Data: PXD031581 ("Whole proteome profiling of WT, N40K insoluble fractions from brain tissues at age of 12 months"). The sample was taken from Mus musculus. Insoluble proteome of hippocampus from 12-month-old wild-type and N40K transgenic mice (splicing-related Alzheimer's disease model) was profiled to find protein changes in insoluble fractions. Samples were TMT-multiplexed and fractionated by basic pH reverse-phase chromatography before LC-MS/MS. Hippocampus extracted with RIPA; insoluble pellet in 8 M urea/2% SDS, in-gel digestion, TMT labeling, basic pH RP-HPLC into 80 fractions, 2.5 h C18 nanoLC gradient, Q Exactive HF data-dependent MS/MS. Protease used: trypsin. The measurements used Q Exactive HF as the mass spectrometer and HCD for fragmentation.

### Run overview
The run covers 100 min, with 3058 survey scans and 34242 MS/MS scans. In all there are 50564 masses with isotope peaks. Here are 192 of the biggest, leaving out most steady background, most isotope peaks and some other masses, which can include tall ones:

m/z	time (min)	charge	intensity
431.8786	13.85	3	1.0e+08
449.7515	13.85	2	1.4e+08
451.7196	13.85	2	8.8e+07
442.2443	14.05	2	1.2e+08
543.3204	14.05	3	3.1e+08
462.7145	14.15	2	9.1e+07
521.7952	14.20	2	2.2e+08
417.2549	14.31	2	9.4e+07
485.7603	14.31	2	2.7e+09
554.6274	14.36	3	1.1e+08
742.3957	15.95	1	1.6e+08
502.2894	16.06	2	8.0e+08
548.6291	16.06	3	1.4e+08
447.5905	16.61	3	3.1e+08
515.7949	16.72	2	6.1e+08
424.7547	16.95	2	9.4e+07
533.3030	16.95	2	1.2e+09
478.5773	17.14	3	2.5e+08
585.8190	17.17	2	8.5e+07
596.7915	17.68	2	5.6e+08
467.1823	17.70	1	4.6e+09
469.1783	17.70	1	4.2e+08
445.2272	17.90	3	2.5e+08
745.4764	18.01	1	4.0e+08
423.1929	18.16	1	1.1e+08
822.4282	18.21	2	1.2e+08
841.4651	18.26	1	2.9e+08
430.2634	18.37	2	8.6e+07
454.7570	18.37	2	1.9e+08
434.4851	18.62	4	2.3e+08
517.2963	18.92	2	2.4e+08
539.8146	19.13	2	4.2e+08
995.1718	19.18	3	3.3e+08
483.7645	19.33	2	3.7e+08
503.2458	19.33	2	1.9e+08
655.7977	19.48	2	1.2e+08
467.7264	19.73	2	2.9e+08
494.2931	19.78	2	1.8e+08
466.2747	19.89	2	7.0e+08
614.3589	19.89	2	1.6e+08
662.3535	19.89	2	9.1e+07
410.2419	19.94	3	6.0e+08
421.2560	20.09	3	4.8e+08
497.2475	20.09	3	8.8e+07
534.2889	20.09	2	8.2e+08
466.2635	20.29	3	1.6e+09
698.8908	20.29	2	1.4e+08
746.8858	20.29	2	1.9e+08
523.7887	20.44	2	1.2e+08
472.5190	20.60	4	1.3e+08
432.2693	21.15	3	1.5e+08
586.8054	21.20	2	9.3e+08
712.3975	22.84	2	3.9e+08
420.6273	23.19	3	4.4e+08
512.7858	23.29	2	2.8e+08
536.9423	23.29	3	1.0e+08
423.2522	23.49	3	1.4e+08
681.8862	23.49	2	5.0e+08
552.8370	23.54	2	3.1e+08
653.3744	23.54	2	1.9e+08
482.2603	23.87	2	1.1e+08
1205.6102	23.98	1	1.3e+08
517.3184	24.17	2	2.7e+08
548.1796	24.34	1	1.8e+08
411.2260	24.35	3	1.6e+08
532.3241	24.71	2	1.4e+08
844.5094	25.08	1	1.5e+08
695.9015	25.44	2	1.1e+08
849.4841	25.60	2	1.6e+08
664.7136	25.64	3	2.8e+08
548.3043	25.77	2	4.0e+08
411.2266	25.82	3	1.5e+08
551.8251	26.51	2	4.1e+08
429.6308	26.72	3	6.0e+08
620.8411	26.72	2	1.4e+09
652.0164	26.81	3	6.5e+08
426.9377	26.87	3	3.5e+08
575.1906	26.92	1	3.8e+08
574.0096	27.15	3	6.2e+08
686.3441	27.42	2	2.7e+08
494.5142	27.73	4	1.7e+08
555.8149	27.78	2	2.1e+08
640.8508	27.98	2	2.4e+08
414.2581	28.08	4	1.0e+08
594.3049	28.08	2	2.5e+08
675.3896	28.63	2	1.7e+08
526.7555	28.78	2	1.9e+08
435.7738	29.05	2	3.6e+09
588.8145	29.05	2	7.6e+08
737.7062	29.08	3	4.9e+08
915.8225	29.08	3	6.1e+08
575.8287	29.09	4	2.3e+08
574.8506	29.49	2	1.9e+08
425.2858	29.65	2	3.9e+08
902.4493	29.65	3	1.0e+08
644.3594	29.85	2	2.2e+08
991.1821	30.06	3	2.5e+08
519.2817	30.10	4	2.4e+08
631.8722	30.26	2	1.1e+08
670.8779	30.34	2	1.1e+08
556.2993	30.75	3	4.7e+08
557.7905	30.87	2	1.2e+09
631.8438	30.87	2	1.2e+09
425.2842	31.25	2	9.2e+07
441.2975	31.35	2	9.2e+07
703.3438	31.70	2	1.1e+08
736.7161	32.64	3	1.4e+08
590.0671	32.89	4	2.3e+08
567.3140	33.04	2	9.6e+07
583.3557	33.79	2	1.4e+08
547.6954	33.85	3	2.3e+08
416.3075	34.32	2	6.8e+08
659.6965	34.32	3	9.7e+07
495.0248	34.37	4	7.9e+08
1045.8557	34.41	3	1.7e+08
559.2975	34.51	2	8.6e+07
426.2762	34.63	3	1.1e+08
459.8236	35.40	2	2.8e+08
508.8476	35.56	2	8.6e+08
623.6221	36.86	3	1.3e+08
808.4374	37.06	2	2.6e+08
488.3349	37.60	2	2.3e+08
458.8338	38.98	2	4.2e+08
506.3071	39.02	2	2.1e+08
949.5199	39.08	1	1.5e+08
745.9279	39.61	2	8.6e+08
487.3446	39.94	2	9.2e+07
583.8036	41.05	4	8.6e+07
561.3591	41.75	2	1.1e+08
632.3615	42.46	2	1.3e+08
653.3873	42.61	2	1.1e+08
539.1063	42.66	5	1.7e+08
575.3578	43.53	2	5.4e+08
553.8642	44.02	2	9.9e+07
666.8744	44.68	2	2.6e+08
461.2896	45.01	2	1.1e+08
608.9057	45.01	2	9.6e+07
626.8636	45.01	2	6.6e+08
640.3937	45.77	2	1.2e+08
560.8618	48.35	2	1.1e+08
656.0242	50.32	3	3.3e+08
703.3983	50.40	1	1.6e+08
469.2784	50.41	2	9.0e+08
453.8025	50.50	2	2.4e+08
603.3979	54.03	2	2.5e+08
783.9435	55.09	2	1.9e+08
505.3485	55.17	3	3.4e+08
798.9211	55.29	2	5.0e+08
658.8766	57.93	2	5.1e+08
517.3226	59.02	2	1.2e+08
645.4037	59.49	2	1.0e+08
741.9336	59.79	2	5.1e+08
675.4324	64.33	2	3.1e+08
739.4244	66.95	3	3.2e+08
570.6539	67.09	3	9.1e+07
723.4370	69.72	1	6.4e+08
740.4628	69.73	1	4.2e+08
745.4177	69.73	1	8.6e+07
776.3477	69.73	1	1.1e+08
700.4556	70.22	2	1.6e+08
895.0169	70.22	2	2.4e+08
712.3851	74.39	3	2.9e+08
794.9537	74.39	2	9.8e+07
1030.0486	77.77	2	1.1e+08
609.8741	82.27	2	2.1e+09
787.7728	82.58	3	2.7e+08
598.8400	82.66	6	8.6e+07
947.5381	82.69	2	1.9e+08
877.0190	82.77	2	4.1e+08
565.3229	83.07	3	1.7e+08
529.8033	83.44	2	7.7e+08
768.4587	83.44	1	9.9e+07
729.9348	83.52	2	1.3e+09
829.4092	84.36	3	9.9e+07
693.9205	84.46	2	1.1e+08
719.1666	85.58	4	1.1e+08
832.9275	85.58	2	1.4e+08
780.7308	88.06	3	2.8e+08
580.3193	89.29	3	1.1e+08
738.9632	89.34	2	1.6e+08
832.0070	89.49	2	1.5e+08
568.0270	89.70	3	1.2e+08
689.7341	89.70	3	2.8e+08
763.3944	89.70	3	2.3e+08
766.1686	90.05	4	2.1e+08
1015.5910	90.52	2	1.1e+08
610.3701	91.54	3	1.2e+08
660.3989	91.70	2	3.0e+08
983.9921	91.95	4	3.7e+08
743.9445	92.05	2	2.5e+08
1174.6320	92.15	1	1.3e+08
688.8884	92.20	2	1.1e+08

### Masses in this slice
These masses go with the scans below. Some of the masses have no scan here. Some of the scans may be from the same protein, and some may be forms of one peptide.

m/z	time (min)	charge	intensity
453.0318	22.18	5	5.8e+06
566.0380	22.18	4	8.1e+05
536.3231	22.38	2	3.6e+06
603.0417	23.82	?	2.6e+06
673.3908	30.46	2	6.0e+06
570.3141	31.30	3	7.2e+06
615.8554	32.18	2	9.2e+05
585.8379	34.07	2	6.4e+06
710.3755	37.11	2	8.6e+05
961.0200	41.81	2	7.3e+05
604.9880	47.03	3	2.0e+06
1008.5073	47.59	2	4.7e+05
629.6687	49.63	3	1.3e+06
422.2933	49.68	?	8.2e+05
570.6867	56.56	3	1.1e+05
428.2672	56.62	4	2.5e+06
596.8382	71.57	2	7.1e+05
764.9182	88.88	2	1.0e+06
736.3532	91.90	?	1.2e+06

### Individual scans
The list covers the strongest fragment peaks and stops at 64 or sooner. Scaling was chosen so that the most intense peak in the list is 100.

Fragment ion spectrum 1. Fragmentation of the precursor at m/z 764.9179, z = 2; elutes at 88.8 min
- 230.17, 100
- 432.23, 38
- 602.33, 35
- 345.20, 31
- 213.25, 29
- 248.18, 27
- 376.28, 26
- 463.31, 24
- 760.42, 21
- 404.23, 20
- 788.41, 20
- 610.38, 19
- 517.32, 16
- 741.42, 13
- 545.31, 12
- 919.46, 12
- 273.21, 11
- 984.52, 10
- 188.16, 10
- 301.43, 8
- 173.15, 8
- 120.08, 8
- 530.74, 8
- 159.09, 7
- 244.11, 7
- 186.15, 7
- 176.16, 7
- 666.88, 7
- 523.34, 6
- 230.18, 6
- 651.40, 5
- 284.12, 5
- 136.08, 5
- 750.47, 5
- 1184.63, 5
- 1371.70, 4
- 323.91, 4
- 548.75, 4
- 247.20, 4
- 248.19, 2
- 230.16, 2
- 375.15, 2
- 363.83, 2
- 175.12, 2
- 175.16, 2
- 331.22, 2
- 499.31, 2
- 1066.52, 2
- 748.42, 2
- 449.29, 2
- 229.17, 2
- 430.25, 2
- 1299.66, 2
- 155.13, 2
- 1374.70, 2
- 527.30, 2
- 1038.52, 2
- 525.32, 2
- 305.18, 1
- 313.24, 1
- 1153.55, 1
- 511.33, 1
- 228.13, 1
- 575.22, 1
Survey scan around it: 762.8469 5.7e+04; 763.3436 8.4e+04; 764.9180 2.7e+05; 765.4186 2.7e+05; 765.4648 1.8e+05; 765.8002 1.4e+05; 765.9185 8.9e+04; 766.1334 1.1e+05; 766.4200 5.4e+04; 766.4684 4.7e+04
Explained peaks:
376.28,y1 +K(+229.16)
463.31,y2 +S
610.38,y3 +F
741.42,y4 +M
984.52,y6 +GW
1184.63,y8 +SI
345.20,b1 +(+229.16)-D
432.23,b2 +S
545.31,b3 +I
602.33,b4 +G
788.41,b5 +W
919.46,b6 +M
1066.52,b7 +F
1153.55,b8 +S
527.30,b3-H2O
404.23,a2
517.32,a3
760.42,a5
1038.52,a7
244.11,internal-GW
375.15,internal-GWM
120.08,imm. F
159.09,imm. W
230.17,tag ion
Peptide candidates:
- (+229.16)-DSIGWMFSK(+229.16) (confidence 0.99)
From: Testican-2 (Spock2, Q9ER58)

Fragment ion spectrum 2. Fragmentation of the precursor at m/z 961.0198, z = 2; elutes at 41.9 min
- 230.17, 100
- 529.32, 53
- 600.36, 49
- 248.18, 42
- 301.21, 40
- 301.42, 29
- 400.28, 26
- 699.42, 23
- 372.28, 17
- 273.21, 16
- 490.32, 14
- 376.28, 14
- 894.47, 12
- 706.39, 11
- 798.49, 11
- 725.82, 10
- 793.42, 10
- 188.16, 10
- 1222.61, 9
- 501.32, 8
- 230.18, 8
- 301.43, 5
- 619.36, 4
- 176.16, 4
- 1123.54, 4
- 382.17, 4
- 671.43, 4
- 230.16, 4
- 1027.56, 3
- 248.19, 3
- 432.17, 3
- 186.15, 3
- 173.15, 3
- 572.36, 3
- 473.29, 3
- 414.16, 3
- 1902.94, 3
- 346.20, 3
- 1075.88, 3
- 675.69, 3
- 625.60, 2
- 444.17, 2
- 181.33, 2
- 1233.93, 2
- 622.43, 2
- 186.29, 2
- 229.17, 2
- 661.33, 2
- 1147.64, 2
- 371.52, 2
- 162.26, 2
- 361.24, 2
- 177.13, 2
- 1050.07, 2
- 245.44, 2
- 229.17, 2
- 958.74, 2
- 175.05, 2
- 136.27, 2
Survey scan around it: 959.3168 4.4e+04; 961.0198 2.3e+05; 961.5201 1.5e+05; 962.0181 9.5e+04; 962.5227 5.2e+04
Explained peaks:
376.28,y1 +K(+229.16)
490.32,y2 +N
619.36,y3 +E
706.39,y4 +S
793.42,y5 +S
894.47,y6 +T
1123.54,y8 +ND
1222.61,y9 +V
301.21,b1 +(+229.16)-A
400.28,b2 +V
529.32,b3 +E
600.36,b4 +A
699.42,b5 +V
798.49,b6 +V
1027.56,b8 +ND
473.29,y2-NH3
273.21,a1
372.28,a2
501.32,a3
572.36,a4
671.43,a5
230.17,tag ion
Peptide candidates:
- (+229.16)-AVEAVVNDTSSENK(+229.16) (confidence 0.99)
From: HEAT repeat-containing protein 5B (Heatr5b, Q8C547)

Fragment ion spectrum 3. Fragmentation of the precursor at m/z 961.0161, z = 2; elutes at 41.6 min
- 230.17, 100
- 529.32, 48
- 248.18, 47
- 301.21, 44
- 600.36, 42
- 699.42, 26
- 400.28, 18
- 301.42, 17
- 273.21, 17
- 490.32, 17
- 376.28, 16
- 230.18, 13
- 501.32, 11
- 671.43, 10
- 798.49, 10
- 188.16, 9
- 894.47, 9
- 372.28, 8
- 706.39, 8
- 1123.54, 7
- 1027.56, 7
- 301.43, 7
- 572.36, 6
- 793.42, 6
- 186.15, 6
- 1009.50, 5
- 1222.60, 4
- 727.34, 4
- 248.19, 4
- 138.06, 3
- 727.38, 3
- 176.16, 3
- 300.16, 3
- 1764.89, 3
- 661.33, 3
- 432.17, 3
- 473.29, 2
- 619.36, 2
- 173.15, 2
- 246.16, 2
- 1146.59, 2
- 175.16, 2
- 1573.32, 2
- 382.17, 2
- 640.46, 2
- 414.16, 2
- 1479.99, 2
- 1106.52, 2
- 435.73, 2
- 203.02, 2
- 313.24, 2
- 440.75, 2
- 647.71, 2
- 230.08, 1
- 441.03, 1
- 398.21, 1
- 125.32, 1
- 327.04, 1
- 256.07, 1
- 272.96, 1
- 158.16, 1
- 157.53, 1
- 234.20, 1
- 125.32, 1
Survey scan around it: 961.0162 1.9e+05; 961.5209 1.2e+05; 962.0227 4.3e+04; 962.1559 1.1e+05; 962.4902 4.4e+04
Same precursor as scan 2 and at about the same time. The peaks in common include scan 2's y1, y2, y3, y4, y5, y6, y8 and y9.
Explained peaks:
376.28,y1 +K(+229.16)
490.32,y2 +N
619.36,y3 +E
706.39,y4 +S
793.42,y5 +S
894.47,y6 +T
1009.50,y7 +D
1123.54,y8 +N
1222.60,y9 +V
301.21,b1 +(+229.16)-A
400.28,b2 +V
529.32,b3 +E
600.36,b4 +A
699.42,b5 +V
798.49,b6 +V
1027.56,b8 +ND
473.29,y2-NH3
1106.52,y8-NH3
273.21,a1
372.28,a2
501.32,a3
572.36,a4
671.43,a5
230.08,internal-ND
300.16,internal-VEA
230.17,tag ion
Peptide candidates:
- (+229.16)-AVEAVVNDTSSENK(+229.16) (confidence 0.99)
From: HEAT repeat-containing protein 5B (Heatr5b, Q8C547)

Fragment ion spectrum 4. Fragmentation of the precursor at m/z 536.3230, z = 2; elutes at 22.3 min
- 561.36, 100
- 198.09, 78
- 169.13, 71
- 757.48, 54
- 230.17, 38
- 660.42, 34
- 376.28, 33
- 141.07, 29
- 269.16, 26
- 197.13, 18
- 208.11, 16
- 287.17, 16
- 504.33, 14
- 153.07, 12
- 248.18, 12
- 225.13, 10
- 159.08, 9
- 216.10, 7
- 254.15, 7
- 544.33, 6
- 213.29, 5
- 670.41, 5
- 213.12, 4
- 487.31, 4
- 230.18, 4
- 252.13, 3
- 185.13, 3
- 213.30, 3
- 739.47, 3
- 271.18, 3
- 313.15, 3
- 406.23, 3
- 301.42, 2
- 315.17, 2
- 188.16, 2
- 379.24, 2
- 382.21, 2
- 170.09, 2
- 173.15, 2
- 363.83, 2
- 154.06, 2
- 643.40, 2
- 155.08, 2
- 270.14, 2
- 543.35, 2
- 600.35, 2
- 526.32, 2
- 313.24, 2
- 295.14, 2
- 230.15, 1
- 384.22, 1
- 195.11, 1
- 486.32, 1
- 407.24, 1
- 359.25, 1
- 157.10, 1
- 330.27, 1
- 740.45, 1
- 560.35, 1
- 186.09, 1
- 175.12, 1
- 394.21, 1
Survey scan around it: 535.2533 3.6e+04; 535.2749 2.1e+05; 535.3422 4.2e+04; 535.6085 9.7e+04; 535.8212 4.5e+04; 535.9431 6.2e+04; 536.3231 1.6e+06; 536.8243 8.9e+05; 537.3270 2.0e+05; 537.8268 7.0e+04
Explained peaks:
376.28,y1 +K(+229.16)
504.33,y2 +Q
561.36,y3 +G
660.42,y4 +V
757.48,y5 +P
379.24,y5++
159.08,b2 +GT
216.10,b3 +G
315.17,b4 +V
359.25,y1-NH3
486.32,y2-H2O
487.31,y2-NH3
543.35,y3-H2O
544.33,y3-NH3
643.40,y4-NH3
740.45,y5-NH3
141.07,b2-H2O
198.09,b3-H2O
394.21,b5-H2O
287.17,a4
157.10,internal-GV
169.13,internal-VP-CO
186.09,internal-GQ
197.13,internal-VP
254.15,internal-GVP
382.21,internal-PVGQ
230.17,tag ion
Peptide candidates:
- GTGVPVGQK(+229.16) (confidence 0.99)
From: Neurotrimin (Ntm, Q99PJ0)

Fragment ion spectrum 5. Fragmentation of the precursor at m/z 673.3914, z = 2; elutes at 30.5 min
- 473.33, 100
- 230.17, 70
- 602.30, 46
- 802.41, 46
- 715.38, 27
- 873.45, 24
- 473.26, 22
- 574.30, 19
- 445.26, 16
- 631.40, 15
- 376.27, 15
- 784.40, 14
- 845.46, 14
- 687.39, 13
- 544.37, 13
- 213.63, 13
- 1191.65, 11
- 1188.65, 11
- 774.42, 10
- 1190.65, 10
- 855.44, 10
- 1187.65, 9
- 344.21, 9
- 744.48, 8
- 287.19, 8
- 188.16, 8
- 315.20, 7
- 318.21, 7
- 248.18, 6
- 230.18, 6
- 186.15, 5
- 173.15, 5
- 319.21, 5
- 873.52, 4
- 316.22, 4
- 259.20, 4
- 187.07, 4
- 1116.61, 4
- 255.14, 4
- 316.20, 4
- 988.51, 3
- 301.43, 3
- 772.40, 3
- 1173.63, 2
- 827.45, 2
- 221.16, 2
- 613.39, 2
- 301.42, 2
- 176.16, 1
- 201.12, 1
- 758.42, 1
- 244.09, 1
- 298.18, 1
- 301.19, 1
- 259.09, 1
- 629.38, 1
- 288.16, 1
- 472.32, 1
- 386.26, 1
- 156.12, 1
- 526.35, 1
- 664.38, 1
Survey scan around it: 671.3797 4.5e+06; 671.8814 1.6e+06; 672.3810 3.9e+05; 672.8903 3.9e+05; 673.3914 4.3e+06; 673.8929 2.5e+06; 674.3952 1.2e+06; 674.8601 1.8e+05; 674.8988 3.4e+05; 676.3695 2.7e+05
Explained peaks:
376.27,y1 +K(+229.16)
473.33,y2 +P
544.37,y3 +A
631.40,y4 +S
316.20,y4++
744.48,y5 +L
873.52,y6 +E
287.19,b1 +(+229.16)-G
344.21,b2 +G
473.26,b3 +E
602.30,b4 +E
715.38,b5 +L
802.41,b6 +S
873.45,b7 +A
526.35,y3-H2O
613.39,y4-H2O
784.40,b6-H2O
855.44,b7-H2O
259.20,a1
316.22,a2
445.26,a3
574.30,a4
687.39,a5
774.42,a6
845.46,a7
664.38,parent-H2O++
187.07,internal-GE
201.12,internal-LS
259.09,internal-EE
230.17,tag ion
Peptide candidates:
- (+229.16)-GGEELSAPK(+229.16) (confidence 0.99)
From: Laminin subunit gamma-3 (Lamc3, Q9R0B6)

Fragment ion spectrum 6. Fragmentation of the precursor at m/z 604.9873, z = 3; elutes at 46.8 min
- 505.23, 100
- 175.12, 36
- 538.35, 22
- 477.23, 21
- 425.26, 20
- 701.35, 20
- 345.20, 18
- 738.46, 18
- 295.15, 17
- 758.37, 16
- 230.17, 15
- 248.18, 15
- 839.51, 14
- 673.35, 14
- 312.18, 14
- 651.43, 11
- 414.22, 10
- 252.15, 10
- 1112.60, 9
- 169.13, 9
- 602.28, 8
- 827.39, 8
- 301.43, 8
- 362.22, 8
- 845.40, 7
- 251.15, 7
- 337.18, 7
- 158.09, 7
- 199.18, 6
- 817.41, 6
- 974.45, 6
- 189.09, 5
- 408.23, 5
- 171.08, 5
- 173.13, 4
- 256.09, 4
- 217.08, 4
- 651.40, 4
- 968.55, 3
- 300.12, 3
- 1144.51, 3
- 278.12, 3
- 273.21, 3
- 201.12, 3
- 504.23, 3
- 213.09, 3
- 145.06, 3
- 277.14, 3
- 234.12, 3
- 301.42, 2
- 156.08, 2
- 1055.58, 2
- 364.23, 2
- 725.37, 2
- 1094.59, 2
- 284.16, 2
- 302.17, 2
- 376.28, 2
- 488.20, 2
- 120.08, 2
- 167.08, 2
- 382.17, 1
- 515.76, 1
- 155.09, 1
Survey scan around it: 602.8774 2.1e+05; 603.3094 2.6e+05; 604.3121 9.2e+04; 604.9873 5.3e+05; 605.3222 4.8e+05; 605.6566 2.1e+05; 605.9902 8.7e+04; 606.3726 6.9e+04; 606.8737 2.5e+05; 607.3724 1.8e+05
Explained peaks:
175.12,y1 +R
312.18,y2 +H
425.26,y3 +I
538.35,y4 +I
651.43,y5 +L
738.46,y6 +S
839.51,y7 +T
968.55,y8 +E
1055.58,y9 +S
1112.60,y10 +G
345.20,b1 +(+229.16)-D
505.23,b2 +C(+57.02)
602.28,b3 +P
701.35,b4 +V
758.37,b5 +G
845.40,b6 +S
974.45,b7 +E
158.09,y1-NH3
295.15,y2-NH3
408.23,y3-NH3
1094.59,y10-H2O
827.39,b6-H2O
1144.51,b9-H2O
477.23,a2
673.35,a4
817.41,a6
145.06,internal-GS
171.08,internal-TS-H2O
173.13,internal-SL-CO
189.09,internal-TS
201.12,internal-SL
217.08,internal-SE
251.15,internal-IH
284.16,internal-TSL-H2O
302.17,internal-TSL
364.23,internal-IIH
230.17,tag ion
Peptide candidates:
- (+229.16)-DC(+57.02)PVGSETSLIIHR (confidence 0.99)
From: Membrane-associated guanylate kinase, WW and PDZ domain-containing protein 2 (Magi2, Q9WVQ1)

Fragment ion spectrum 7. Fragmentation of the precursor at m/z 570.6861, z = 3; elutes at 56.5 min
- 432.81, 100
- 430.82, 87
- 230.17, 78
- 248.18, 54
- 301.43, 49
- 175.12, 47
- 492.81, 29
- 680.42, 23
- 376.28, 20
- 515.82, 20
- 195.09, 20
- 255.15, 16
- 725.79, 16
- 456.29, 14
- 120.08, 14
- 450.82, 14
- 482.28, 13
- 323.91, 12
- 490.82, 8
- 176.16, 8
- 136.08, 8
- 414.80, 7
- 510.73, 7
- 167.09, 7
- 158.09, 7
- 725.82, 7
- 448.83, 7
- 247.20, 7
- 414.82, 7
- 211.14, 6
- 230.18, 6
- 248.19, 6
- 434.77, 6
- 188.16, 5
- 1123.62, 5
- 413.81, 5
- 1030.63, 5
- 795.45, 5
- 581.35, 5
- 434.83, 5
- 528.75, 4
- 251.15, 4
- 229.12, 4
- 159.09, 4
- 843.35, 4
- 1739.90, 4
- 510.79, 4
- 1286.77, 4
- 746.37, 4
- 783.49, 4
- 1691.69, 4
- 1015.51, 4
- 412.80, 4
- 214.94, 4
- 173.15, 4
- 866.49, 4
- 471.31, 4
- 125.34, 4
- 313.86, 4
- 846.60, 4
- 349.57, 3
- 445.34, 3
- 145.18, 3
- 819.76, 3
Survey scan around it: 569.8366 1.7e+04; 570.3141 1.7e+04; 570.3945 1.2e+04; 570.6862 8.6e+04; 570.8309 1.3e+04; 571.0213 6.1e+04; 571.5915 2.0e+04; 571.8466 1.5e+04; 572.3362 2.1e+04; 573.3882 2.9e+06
Explained peaks:
175.12,y1 +R
482.28,y4 +GHL
581.35,y5 +V
680.42,y6 +V
795.45,y7 +D
866.49,y8 +A
1123.62,y11 +GSL
1030.63,b6
515.82,b6++
158.09,y1-NH3
230.17,tag ion
Peptide candidates:
- (+229.16)-K(+229.16)GSLADVVGHLR (confidence 0.99)
From: Regulating synaptic membrane exocytosis protein 1 (Rims1, Q99NE5)

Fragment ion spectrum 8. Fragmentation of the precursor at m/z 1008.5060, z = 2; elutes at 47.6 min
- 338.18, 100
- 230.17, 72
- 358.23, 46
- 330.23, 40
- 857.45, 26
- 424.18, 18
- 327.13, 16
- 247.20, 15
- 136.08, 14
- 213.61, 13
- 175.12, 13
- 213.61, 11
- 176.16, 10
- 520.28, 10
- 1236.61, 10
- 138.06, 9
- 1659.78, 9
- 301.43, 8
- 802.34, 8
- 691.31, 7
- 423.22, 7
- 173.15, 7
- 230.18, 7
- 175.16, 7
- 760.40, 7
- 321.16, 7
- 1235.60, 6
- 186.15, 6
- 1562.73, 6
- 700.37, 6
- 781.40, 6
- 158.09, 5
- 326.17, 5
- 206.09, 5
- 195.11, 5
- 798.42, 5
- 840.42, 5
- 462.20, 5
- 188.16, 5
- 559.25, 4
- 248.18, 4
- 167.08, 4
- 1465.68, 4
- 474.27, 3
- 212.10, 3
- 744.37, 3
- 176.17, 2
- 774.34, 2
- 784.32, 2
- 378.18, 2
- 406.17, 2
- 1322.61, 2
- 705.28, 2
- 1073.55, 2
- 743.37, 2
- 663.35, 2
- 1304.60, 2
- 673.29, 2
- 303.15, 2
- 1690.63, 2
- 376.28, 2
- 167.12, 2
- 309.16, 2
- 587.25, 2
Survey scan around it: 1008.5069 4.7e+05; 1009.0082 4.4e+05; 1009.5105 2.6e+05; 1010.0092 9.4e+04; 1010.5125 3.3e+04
Explained peaks:
175.12,y1 +R
338.18,y2 +Y
663.35,y5 +PLD
760.40,y6 +P
857.45,y7 +P
1235.60,y10 +YSQ
358.23,b1 +(+229.16)-Q
781.40,b6
158.09,y1-NH3
321.16,y2-NH3
743.37,y6-NH3
840.42,y7-NH3
330.23,a1
167.12,internal-PP-CO
195.11,internal-PP
212.10,internal-PGG
309.16,internal-PPGG
326.17,internal-PLD
327.13,internal-PGGD
423.22,internal-PPLD
424.18,internal-PPGGD
520.28,internal-PPPLD
587.25,internal-PPGGDY
136.08,imm. Y
230.17,tag ion
1236.61,y10 isotope
Peptide candidates:
- (+229.16)-QPPGGDYSQPPPLDYR (confidence 0.90)
From: Membrane-associated guanylate kinase, WW and PDZ domain-containing protein 2 (Magi2, Q9WVQ1)

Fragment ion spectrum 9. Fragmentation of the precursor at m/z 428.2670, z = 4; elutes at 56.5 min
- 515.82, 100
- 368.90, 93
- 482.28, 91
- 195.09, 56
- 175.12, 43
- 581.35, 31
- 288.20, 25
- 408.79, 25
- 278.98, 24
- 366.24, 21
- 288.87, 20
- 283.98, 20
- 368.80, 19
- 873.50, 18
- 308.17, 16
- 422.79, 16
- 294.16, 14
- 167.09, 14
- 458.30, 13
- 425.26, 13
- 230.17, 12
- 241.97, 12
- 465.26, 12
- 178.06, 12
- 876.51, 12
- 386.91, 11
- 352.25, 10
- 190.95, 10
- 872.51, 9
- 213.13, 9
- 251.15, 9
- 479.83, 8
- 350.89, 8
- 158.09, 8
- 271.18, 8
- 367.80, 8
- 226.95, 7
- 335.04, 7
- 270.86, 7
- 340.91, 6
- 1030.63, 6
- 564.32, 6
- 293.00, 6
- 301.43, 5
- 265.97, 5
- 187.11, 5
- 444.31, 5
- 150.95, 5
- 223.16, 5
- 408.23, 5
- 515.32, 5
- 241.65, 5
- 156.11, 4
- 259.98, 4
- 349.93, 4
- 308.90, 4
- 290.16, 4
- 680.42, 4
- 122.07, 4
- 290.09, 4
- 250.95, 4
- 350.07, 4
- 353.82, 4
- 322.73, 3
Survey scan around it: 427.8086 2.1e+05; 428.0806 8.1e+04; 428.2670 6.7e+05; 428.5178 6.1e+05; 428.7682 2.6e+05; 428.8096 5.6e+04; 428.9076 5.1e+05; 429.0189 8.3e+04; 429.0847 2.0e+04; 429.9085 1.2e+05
Same neutral mass as scan 7, in a different charge state and at about the same time. The peaks in common include scan 7's b6, b6++, y1, y4, y5 and y6.
Explained peaks:
175.12,y1 +R
288.20,y2 +L
425.26,y3 +H
213.13,y3++
482.28,y4 +G
241.65,y4++
581.35,y5 +V
680.42,y6 +V
322.73,b2++ +(+229.16)-K(+229.16)G
366.24,b3++ +S
422.79,b4++ +L
458.30,b5++ +A
1030.63,b6 +D
515.82,b6++
158.09,y1-NH3
271.18,y2-NH3
408.23,y3-NH3
465.26,y4-NH3
564.32,y5-NH3
167.09,internal-GH-CO
195.09,internal-GH
223.16,internal-HL-CO
251.15,internal-HL
294.16,internal-VGH
308.17,internal-GHL
230.17,tag ion
Peptide candidates:
- (+229.16)-K(+229.16)GSLADVVGHLR (confidence 0.99)
From: Regulating synaptic membrane exocytosis protein 1 (Rims1, Q99NE5)

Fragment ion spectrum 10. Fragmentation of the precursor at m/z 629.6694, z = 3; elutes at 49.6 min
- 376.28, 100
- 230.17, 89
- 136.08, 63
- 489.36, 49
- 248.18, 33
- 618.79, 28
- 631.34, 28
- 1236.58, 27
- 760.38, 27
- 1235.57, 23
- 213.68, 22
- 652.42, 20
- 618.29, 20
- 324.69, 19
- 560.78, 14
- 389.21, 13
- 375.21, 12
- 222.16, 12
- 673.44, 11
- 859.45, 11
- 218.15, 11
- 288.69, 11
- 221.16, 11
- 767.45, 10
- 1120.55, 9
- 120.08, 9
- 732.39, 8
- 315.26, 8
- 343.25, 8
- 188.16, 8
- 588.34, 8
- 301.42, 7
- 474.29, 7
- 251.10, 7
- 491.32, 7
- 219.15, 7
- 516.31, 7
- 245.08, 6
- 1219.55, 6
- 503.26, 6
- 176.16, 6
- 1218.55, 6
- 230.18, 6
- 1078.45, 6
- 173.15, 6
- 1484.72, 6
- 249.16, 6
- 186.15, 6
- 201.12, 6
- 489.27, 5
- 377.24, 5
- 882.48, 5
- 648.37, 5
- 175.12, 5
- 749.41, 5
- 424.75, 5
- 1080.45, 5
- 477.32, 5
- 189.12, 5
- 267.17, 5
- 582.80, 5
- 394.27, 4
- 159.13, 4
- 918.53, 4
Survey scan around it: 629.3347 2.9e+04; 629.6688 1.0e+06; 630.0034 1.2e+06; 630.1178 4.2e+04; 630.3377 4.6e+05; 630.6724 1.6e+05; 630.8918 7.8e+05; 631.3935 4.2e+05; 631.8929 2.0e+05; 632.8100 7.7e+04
Explained peaks:
376.28,y1 +K(+229.16)
489.36,y2 +I
652.42,y3 +Y
767.45,y4 +D
882.48,y5 +D
377.24,b1 +(+229.16)-F
267.17,b2++ +R
648.37,b3 +D
324.69,b3++
389.21,b4++ +E
503.26,b6++ +VE
1120.55,b7 +D
560.78,b7++
1235.57,b8 +D
618.29,b8++
516.31,b2-NH3
631.34,b3-NH3
760.38,b4-NH3
859.45,b5-NH3
1218.55,b8-NH3
245.08,internal-DE
120.08,imm. F
136.08,imm. Y
230.17,tag ion
618.79,b8++ isotope
1219.55,b8-NH3 isotope
1236.58,b8 isotope
Peptide candidates:
- (+229.16)-FRDEVEDDYIK(+229.16) (confidence 0.99)
From: Testican-2 (Spock2, Q9ER58)

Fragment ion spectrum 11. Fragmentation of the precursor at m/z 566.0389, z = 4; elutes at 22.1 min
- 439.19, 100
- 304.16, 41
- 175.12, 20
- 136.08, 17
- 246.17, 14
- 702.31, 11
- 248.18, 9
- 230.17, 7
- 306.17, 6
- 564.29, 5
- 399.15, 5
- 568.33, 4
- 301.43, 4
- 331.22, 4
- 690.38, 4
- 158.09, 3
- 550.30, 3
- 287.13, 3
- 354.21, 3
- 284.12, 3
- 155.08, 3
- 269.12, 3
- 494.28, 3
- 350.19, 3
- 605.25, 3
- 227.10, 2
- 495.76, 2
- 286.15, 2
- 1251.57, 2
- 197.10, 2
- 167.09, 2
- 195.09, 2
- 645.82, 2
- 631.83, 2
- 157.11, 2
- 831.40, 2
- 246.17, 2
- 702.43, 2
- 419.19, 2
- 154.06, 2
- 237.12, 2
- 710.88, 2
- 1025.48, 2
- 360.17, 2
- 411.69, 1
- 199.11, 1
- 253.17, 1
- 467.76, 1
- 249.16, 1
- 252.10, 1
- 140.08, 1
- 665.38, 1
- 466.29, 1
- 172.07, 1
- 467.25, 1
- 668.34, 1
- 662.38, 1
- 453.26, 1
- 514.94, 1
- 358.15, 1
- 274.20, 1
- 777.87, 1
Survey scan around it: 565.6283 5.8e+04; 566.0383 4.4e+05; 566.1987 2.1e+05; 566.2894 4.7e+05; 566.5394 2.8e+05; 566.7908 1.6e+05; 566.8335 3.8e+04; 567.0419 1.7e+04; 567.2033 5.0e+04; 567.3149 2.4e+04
Explained peaks:
175.12,y1 +R
304.16,y2 +E
419.19,y3 +D
605.25,y5 +GE
702.31,y6 +P
777.87,y13++
331.22,b1 +(+229.16)-T
494.28,b2 +Y
354.21,b4++ +GR
467.25,b6++ +PE
495.76,b7++ +G
564.29,b8++ +H
645.82,b9++ +Y
157.11,y1-H2O
158.09,y1-NH3
286.15,y2-H2O
287.13,y2-NH3
690.38,b4-NH3
466.29,a2
284.12,internal-PEG
358.15,internal-GHY
399.15,internal-PGED
136.08,imm. Y
230.17,tag ion
467.76,b6++ isotope
Peptide candidates:
- (+229.16)-TYGRPEGHYLRPGEDER (confidence 0.99)
From: Laminin subunit gamma-3 (Lamc3, Q9R0B6)

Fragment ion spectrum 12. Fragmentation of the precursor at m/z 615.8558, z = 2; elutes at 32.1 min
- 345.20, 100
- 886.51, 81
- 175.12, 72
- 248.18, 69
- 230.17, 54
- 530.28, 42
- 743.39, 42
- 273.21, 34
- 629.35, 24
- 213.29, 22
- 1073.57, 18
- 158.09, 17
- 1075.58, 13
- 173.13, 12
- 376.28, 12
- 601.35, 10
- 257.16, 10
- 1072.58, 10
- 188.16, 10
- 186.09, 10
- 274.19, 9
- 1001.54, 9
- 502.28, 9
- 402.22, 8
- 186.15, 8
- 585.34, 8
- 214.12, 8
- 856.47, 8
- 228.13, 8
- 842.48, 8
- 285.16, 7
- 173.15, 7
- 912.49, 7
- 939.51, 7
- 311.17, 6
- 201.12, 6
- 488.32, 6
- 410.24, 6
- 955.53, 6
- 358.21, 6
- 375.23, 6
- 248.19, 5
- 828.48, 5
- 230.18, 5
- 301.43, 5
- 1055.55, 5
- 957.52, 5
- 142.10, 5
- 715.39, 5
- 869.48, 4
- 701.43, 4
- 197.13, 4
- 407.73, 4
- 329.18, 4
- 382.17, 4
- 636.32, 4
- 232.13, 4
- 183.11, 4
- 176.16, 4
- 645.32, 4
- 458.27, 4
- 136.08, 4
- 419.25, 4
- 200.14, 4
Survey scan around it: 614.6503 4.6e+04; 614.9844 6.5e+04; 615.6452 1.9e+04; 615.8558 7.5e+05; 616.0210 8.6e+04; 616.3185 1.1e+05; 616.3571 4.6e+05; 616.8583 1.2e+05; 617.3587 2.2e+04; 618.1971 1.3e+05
Explained peaks:
175.12,y1 +R
274.19,y2 +V
375.23,y3 +T
488.32,y4 +L
701.43,y6 +VN
886.51,y8 +GQ
345.20,b1 +(+229.16)-N(+0.98)
402.22,b2 +G
530.28,b3 +Q
629.35,b4 +V
743.39,b5 +N
856.47,b6 +L
957.52,b7 +T
158.09,y1-NH3
257.16,y2-NH3
358.21,y3-NH3
585.34,y5-NH3
869.48,y8-NH3
939.51,b7-H2O
502.28,a3
601.35,a4
715.39,a5
828.48,a6
173.13,internal-TV-CO
183.11,internal-TV-H2O
186.09,internal-GQ
200.14,internal-QV-CO
201.12,internal-TV
214.12,internal-VN
228.13,internal-QV
285.16,internal-GQV
311.17,internal-NLT-H2O
329.18,internal-NLT
230.17,tag ion
Peptide candidates:
- (+229.16)-N(+0.98)GQVNLTVR (confidence 0.99)
From: Membrane-associated guanylate kinase, WW and PDZ domain-containing protein 2 (Magi2, Q9WVQ1)

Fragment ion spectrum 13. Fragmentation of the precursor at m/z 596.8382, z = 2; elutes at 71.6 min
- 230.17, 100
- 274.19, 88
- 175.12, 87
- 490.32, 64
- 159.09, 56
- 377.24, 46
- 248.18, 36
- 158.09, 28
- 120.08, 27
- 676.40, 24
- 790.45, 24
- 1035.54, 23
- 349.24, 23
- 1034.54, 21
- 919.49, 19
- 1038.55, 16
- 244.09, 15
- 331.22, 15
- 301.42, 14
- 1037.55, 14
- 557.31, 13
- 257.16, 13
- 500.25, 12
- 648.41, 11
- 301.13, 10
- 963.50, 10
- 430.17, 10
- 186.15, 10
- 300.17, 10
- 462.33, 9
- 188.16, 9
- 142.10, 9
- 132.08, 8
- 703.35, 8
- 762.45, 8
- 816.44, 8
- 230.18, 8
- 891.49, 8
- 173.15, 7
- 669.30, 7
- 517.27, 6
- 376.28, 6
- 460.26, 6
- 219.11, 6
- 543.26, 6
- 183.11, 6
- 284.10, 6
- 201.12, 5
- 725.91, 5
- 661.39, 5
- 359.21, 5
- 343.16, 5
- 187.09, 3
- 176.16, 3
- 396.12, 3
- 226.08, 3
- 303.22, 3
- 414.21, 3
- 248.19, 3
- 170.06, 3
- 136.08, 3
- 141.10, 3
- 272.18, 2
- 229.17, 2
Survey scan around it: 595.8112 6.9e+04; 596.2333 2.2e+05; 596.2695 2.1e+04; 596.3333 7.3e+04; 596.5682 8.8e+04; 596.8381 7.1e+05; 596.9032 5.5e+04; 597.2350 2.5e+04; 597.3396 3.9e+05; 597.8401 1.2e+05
Explained peaks:
175.12,y1 +R
274.19,y2 +V
517.27,y4 +NE
703.35,y5 +W
816.44,y6 +L
377.24,b1 +(+229.16)-F
490.32,b2 +L
676.40,b3 +W
790.45,b4 +N
919.49,b5 +E
158.09,y1-NH3
257.16,y2-NH3
500.25,y4-NH3
349.24,a1
462.33,a2
648.41,a3
762.45,a4
891.49,a5
226.08,internal-NE-H2O
244.09,internal-NE
272.18,internal-LW-CO
300.17,internal-LW
301.13,internal-WN
343.16,internal-NEV
414.21,internal-LWN
430.17,internal-WNE
543.26,internal-LWNE
120.08,imm. F
159.09,imm. W
230.17,tag ion
Peptide candidates:
- (+229.16)-FLWNEVR (confidence 0.99)
From: Centrosomal protein of 97 kDa (Cep97, Q9CZ62)

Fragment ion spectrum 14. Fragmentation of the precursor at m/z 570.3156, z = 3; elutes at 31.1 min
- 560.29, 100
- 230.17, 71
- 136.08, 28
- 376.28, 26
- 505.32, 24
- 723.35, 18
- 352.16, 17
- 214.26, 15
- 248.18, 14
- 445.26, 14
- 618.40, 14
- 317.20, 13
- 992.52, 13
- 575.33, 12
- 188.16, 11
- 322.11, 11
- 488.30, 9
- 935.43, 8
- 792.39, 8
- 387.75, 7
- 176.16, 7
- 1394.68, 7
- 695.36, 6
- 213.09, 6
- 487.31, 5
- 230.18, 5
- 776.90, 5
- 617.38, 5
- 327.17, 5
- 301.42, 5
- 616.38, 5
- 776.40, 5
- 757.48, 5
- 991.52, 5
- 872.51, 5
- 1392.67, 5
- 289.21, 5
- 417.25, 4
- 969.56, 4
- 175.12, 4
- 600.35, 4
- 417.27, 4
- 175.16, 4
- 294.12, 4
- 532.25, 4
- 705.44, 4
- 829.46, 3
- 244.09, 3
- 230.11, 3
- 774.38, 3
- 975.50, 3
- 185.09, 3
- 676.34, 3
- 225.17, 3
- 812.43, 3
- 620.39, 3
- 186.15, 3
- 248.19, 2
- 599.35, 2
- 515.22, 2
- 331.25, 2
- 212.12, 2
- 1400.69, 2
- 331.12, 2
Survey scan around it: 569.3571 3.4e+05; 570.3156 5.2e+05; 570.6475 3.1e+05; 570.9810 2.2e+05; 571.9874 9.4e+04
Explained peaks:
376.28,y1 +K(+229.16)
505.32,y2 +E
618.40,y3 +L
387.75,y4++ +R
575.33,y7++ +YPD
317.20,b1 +(+229.16)-S
445.26,b2 +Q
560.29,b3 +D
723.35,b4 +Y
935.43,b6 +PD
487.31,y2-H2O
757.48,y4-NH3
872.51,y5-NH3
969.56,y6-NH3
289.21,a1
417.27,a2
695.36,a4
185.09,internal-PD-CO
213.09,internal-PD
244.09,internal-QD
532.25,internal-YPDR
136.08,imm. Y
230.17,tag ion
Peptide candidates:
- (+229.16)-SQDYPDRLEK(+229.16) (confidence 0.99)
From: Regulating synaptic membrane exocytosis protein 1 (Rims1, Q99NE5)

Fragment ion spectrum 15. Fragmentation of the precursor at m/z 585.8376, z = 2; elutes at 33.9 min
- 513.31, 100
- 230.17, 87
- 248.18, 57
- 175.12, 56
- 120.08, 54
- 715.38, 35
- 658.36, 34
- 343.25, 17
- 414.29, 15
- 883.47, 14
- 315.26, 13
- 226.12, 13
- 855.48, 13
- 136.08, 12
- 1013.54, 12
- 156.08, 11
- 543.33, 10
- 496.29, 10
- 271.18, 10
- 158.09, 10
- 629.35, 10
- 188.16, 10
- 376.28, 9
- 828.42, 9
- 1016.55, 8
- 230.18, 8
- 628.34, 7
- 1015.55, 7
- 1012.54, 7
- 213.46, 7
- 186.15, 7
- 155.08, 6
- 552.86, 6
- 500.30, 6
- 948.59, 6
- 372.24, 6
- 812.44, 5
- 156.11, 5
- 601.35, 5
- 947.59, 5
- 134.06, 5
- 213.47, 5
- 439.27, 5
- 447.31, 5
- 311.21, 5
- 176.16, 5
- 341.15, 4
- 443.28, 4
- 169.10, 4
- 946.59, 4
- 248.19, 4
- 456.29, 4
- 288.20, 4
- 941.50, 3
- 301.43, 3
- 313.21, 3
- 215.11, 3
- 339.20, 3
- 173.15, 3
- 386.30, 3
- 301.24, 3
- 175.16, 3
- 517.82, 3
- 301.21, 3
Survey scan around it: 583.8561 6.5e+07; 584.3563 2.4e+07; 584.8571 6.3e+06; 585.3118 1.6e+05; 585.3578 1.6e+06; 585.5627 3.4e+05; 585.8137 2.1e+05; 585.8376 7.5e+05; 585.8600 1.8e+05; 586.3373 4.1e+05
Explained peaks:
175.12,y1 +R
288.20,y2 +I
456.29,y4 +PA
513.31,y5 +G
628.34,y6 +D
828.42,y8 +AE
343.25,b1 +(+229.16)-L
414.29,b2 +A
543.33,b3 +E
658.36,b4 +D
715.38,b5 +G
812.44,b6 +P
883.47,b7 +A
158.09,y1-NH3
271.18,y2-NH3
439.27,y4-NH3
496.29,y5-NH3
315.26,a1
386.30,a2
855.48,a7
155.08,internal-GP
169.10,internal-PA
226.12,internal-GPA
339.20,internal-GPAI
341.15,internal-DGPA
230.17,tag ion
Peptide candidates:
- (+229.16)-LAEDGPAIR (confidence 0.99)
From: Membrane-associated guanylate kinase, WW and PDZ domain-containing protein 2 (Magi2, Q9WVQ1)

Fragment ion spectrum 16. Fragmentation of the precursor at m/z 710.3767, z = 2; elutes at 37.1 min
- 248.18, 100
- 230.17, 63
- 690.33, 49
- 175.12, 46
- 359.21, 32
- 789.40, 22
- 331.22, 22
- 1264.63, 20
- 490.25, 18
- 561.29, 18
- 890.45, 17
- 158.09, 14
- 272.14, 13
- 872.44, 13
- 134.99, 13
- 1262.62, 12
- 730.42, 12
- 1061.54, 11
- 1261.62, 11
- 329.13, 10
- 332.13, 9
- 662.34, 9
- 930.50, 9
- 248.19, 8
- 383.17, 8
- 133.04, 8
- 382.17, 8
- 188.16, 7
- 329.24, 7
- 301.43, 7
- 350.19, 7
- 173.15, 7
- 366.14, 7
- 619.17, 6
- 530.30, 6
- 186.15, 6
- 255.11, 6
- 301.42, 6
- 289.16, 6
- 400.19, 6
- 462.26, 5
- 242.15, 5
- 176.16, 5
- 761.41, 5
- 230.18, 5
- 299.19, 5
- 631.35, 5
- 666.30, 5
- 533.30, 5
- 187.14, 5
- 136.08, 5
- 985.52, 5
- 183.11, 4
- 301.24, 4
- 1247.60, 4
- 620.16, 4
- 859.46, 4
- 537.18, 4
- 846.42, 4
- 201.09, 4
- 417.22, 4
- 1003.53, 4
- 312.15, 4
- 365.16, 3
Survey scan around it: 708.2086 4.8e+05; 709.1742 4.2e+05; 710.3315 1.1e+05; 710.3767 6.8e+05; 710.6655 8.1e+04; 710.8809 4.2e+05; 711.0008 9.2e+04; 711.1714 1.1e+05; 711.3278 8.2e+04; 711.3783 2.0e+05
Explained peaks:
175.12,y1 +R
289.16,y2 +N
417.22,y3 +Q
530.30,y4 +L
631.35,y5 +T
730.42,y6 +V
859.46,y7 +E
930.50,y8 +A
1061.54,y9 +M
359.21,b1 +(+229.16)-E
490.25,b2 +M
561.29,b3 +A
690.33,b4 +E
789.40,b5 +V
890.45,b6 +T
1003.53,b7 +L
158.09,y1-NH3
272.14,y2-NH3
400.19,y3-NH3
872.44,b6-H2O
985.52,b7-H2O
331.22,a1
462.26,a2
533.30,a3
662.34,a4
761.41,a5
201.09,internal-AE
242.15,internal-LQ
332.13,internal-MAE
230.17,tag ion
Peptide candidates:
- (+229.16)-EMAEVTLQNR (confidence 0.99)
From: Dynein regulatory complex subunit 4 (Gas8, Q60779)

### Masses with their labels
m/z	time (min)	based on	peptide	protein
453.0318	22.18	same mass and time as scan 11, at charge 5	(+229.16)-TYGRPEGHYLRPGEDER	Lamc3
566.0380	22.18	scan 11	(+229.16)-TYGRPEGHYLRPGEDER	Lamc3
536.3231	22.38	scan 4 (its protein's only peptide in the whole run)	GTGVPVGQK(+229.16)	Ntm (rests on one peptide)
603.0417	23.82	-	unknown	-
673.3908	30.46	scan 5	(+229.16)-GGEELSAPK(+229.16)	Lamc3
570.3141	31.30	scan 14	(+229.16)-SQDYPDRLEK(+229.16)	Rims1
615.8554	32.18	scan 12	(+229.16)-N(+0.98)GQVNLTVR	Magi2
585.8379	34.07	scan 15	(+229.16)-LAEDGPAIR	Magi2
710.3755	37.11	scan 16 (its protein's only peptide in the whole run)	(+229.16)-EMAEVTLQNR	Gas8 (rests on one peptide)
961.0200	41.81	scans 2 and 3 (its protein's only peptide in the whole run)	(+229.16)-AVEAVVNDTSSENK(+229.16)	Heatr5b (rests on one peptide)
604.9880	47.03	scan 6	(+229.16)-DC(+57.02)PVGSETSLIIHR	Magi2
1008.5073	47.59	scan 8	(+229.16)-QPPGGDYSQPPPLDYR	Magi2
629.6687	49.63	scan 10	(+229.16)-FRDEVEDDYIK(+229.16)	Spock2
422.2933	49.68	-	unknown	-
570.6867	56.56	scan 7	(+229.16)-K(+229.16)GSLADVVGHLR	Rims1
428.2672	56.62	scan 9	(+229.16)-K(+229.16)GSLADVVGHLR	Rims1
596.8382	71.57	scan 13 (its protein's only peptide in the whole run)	(+229.16)-FLWNEVR	Cep97 (rests on one peptide)
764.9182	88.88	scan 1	(+229.16)-DSIGWMFSK(+229.16)	Spock2
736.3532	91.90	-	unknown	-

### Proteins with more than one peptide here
- Scans 1 and 10: 2 peptides of Testican-2 (Spock2, Q9ER58). These scans cover residues 61-71 and 247-255 of its 423 residues.
- Scans 5 and 11: 2 peptides of Laminin subunit gamma-3 (Lamc3, Q9R0B6). These scans cover residues 179-195 and 545-553 of its 1581 residues.
- Scans 6, 8, 12 and 15: 4 peptides of Membrane-associated guanylate kinase, WW and PDZ domain-containing protein 2 (Magi2, Q9WVQ1). These scans cover residues 667-680, 850-858, 1100-1115 and 1168-1176 of its 1275 residues.
- Scans 7, 9 and 14: 2 peptides of Regulating synaptic membrane exocytosis protein 1 (Rims1, Q99NE5). These scans cover residues 346-355 and 475-486 of its 1463 residues.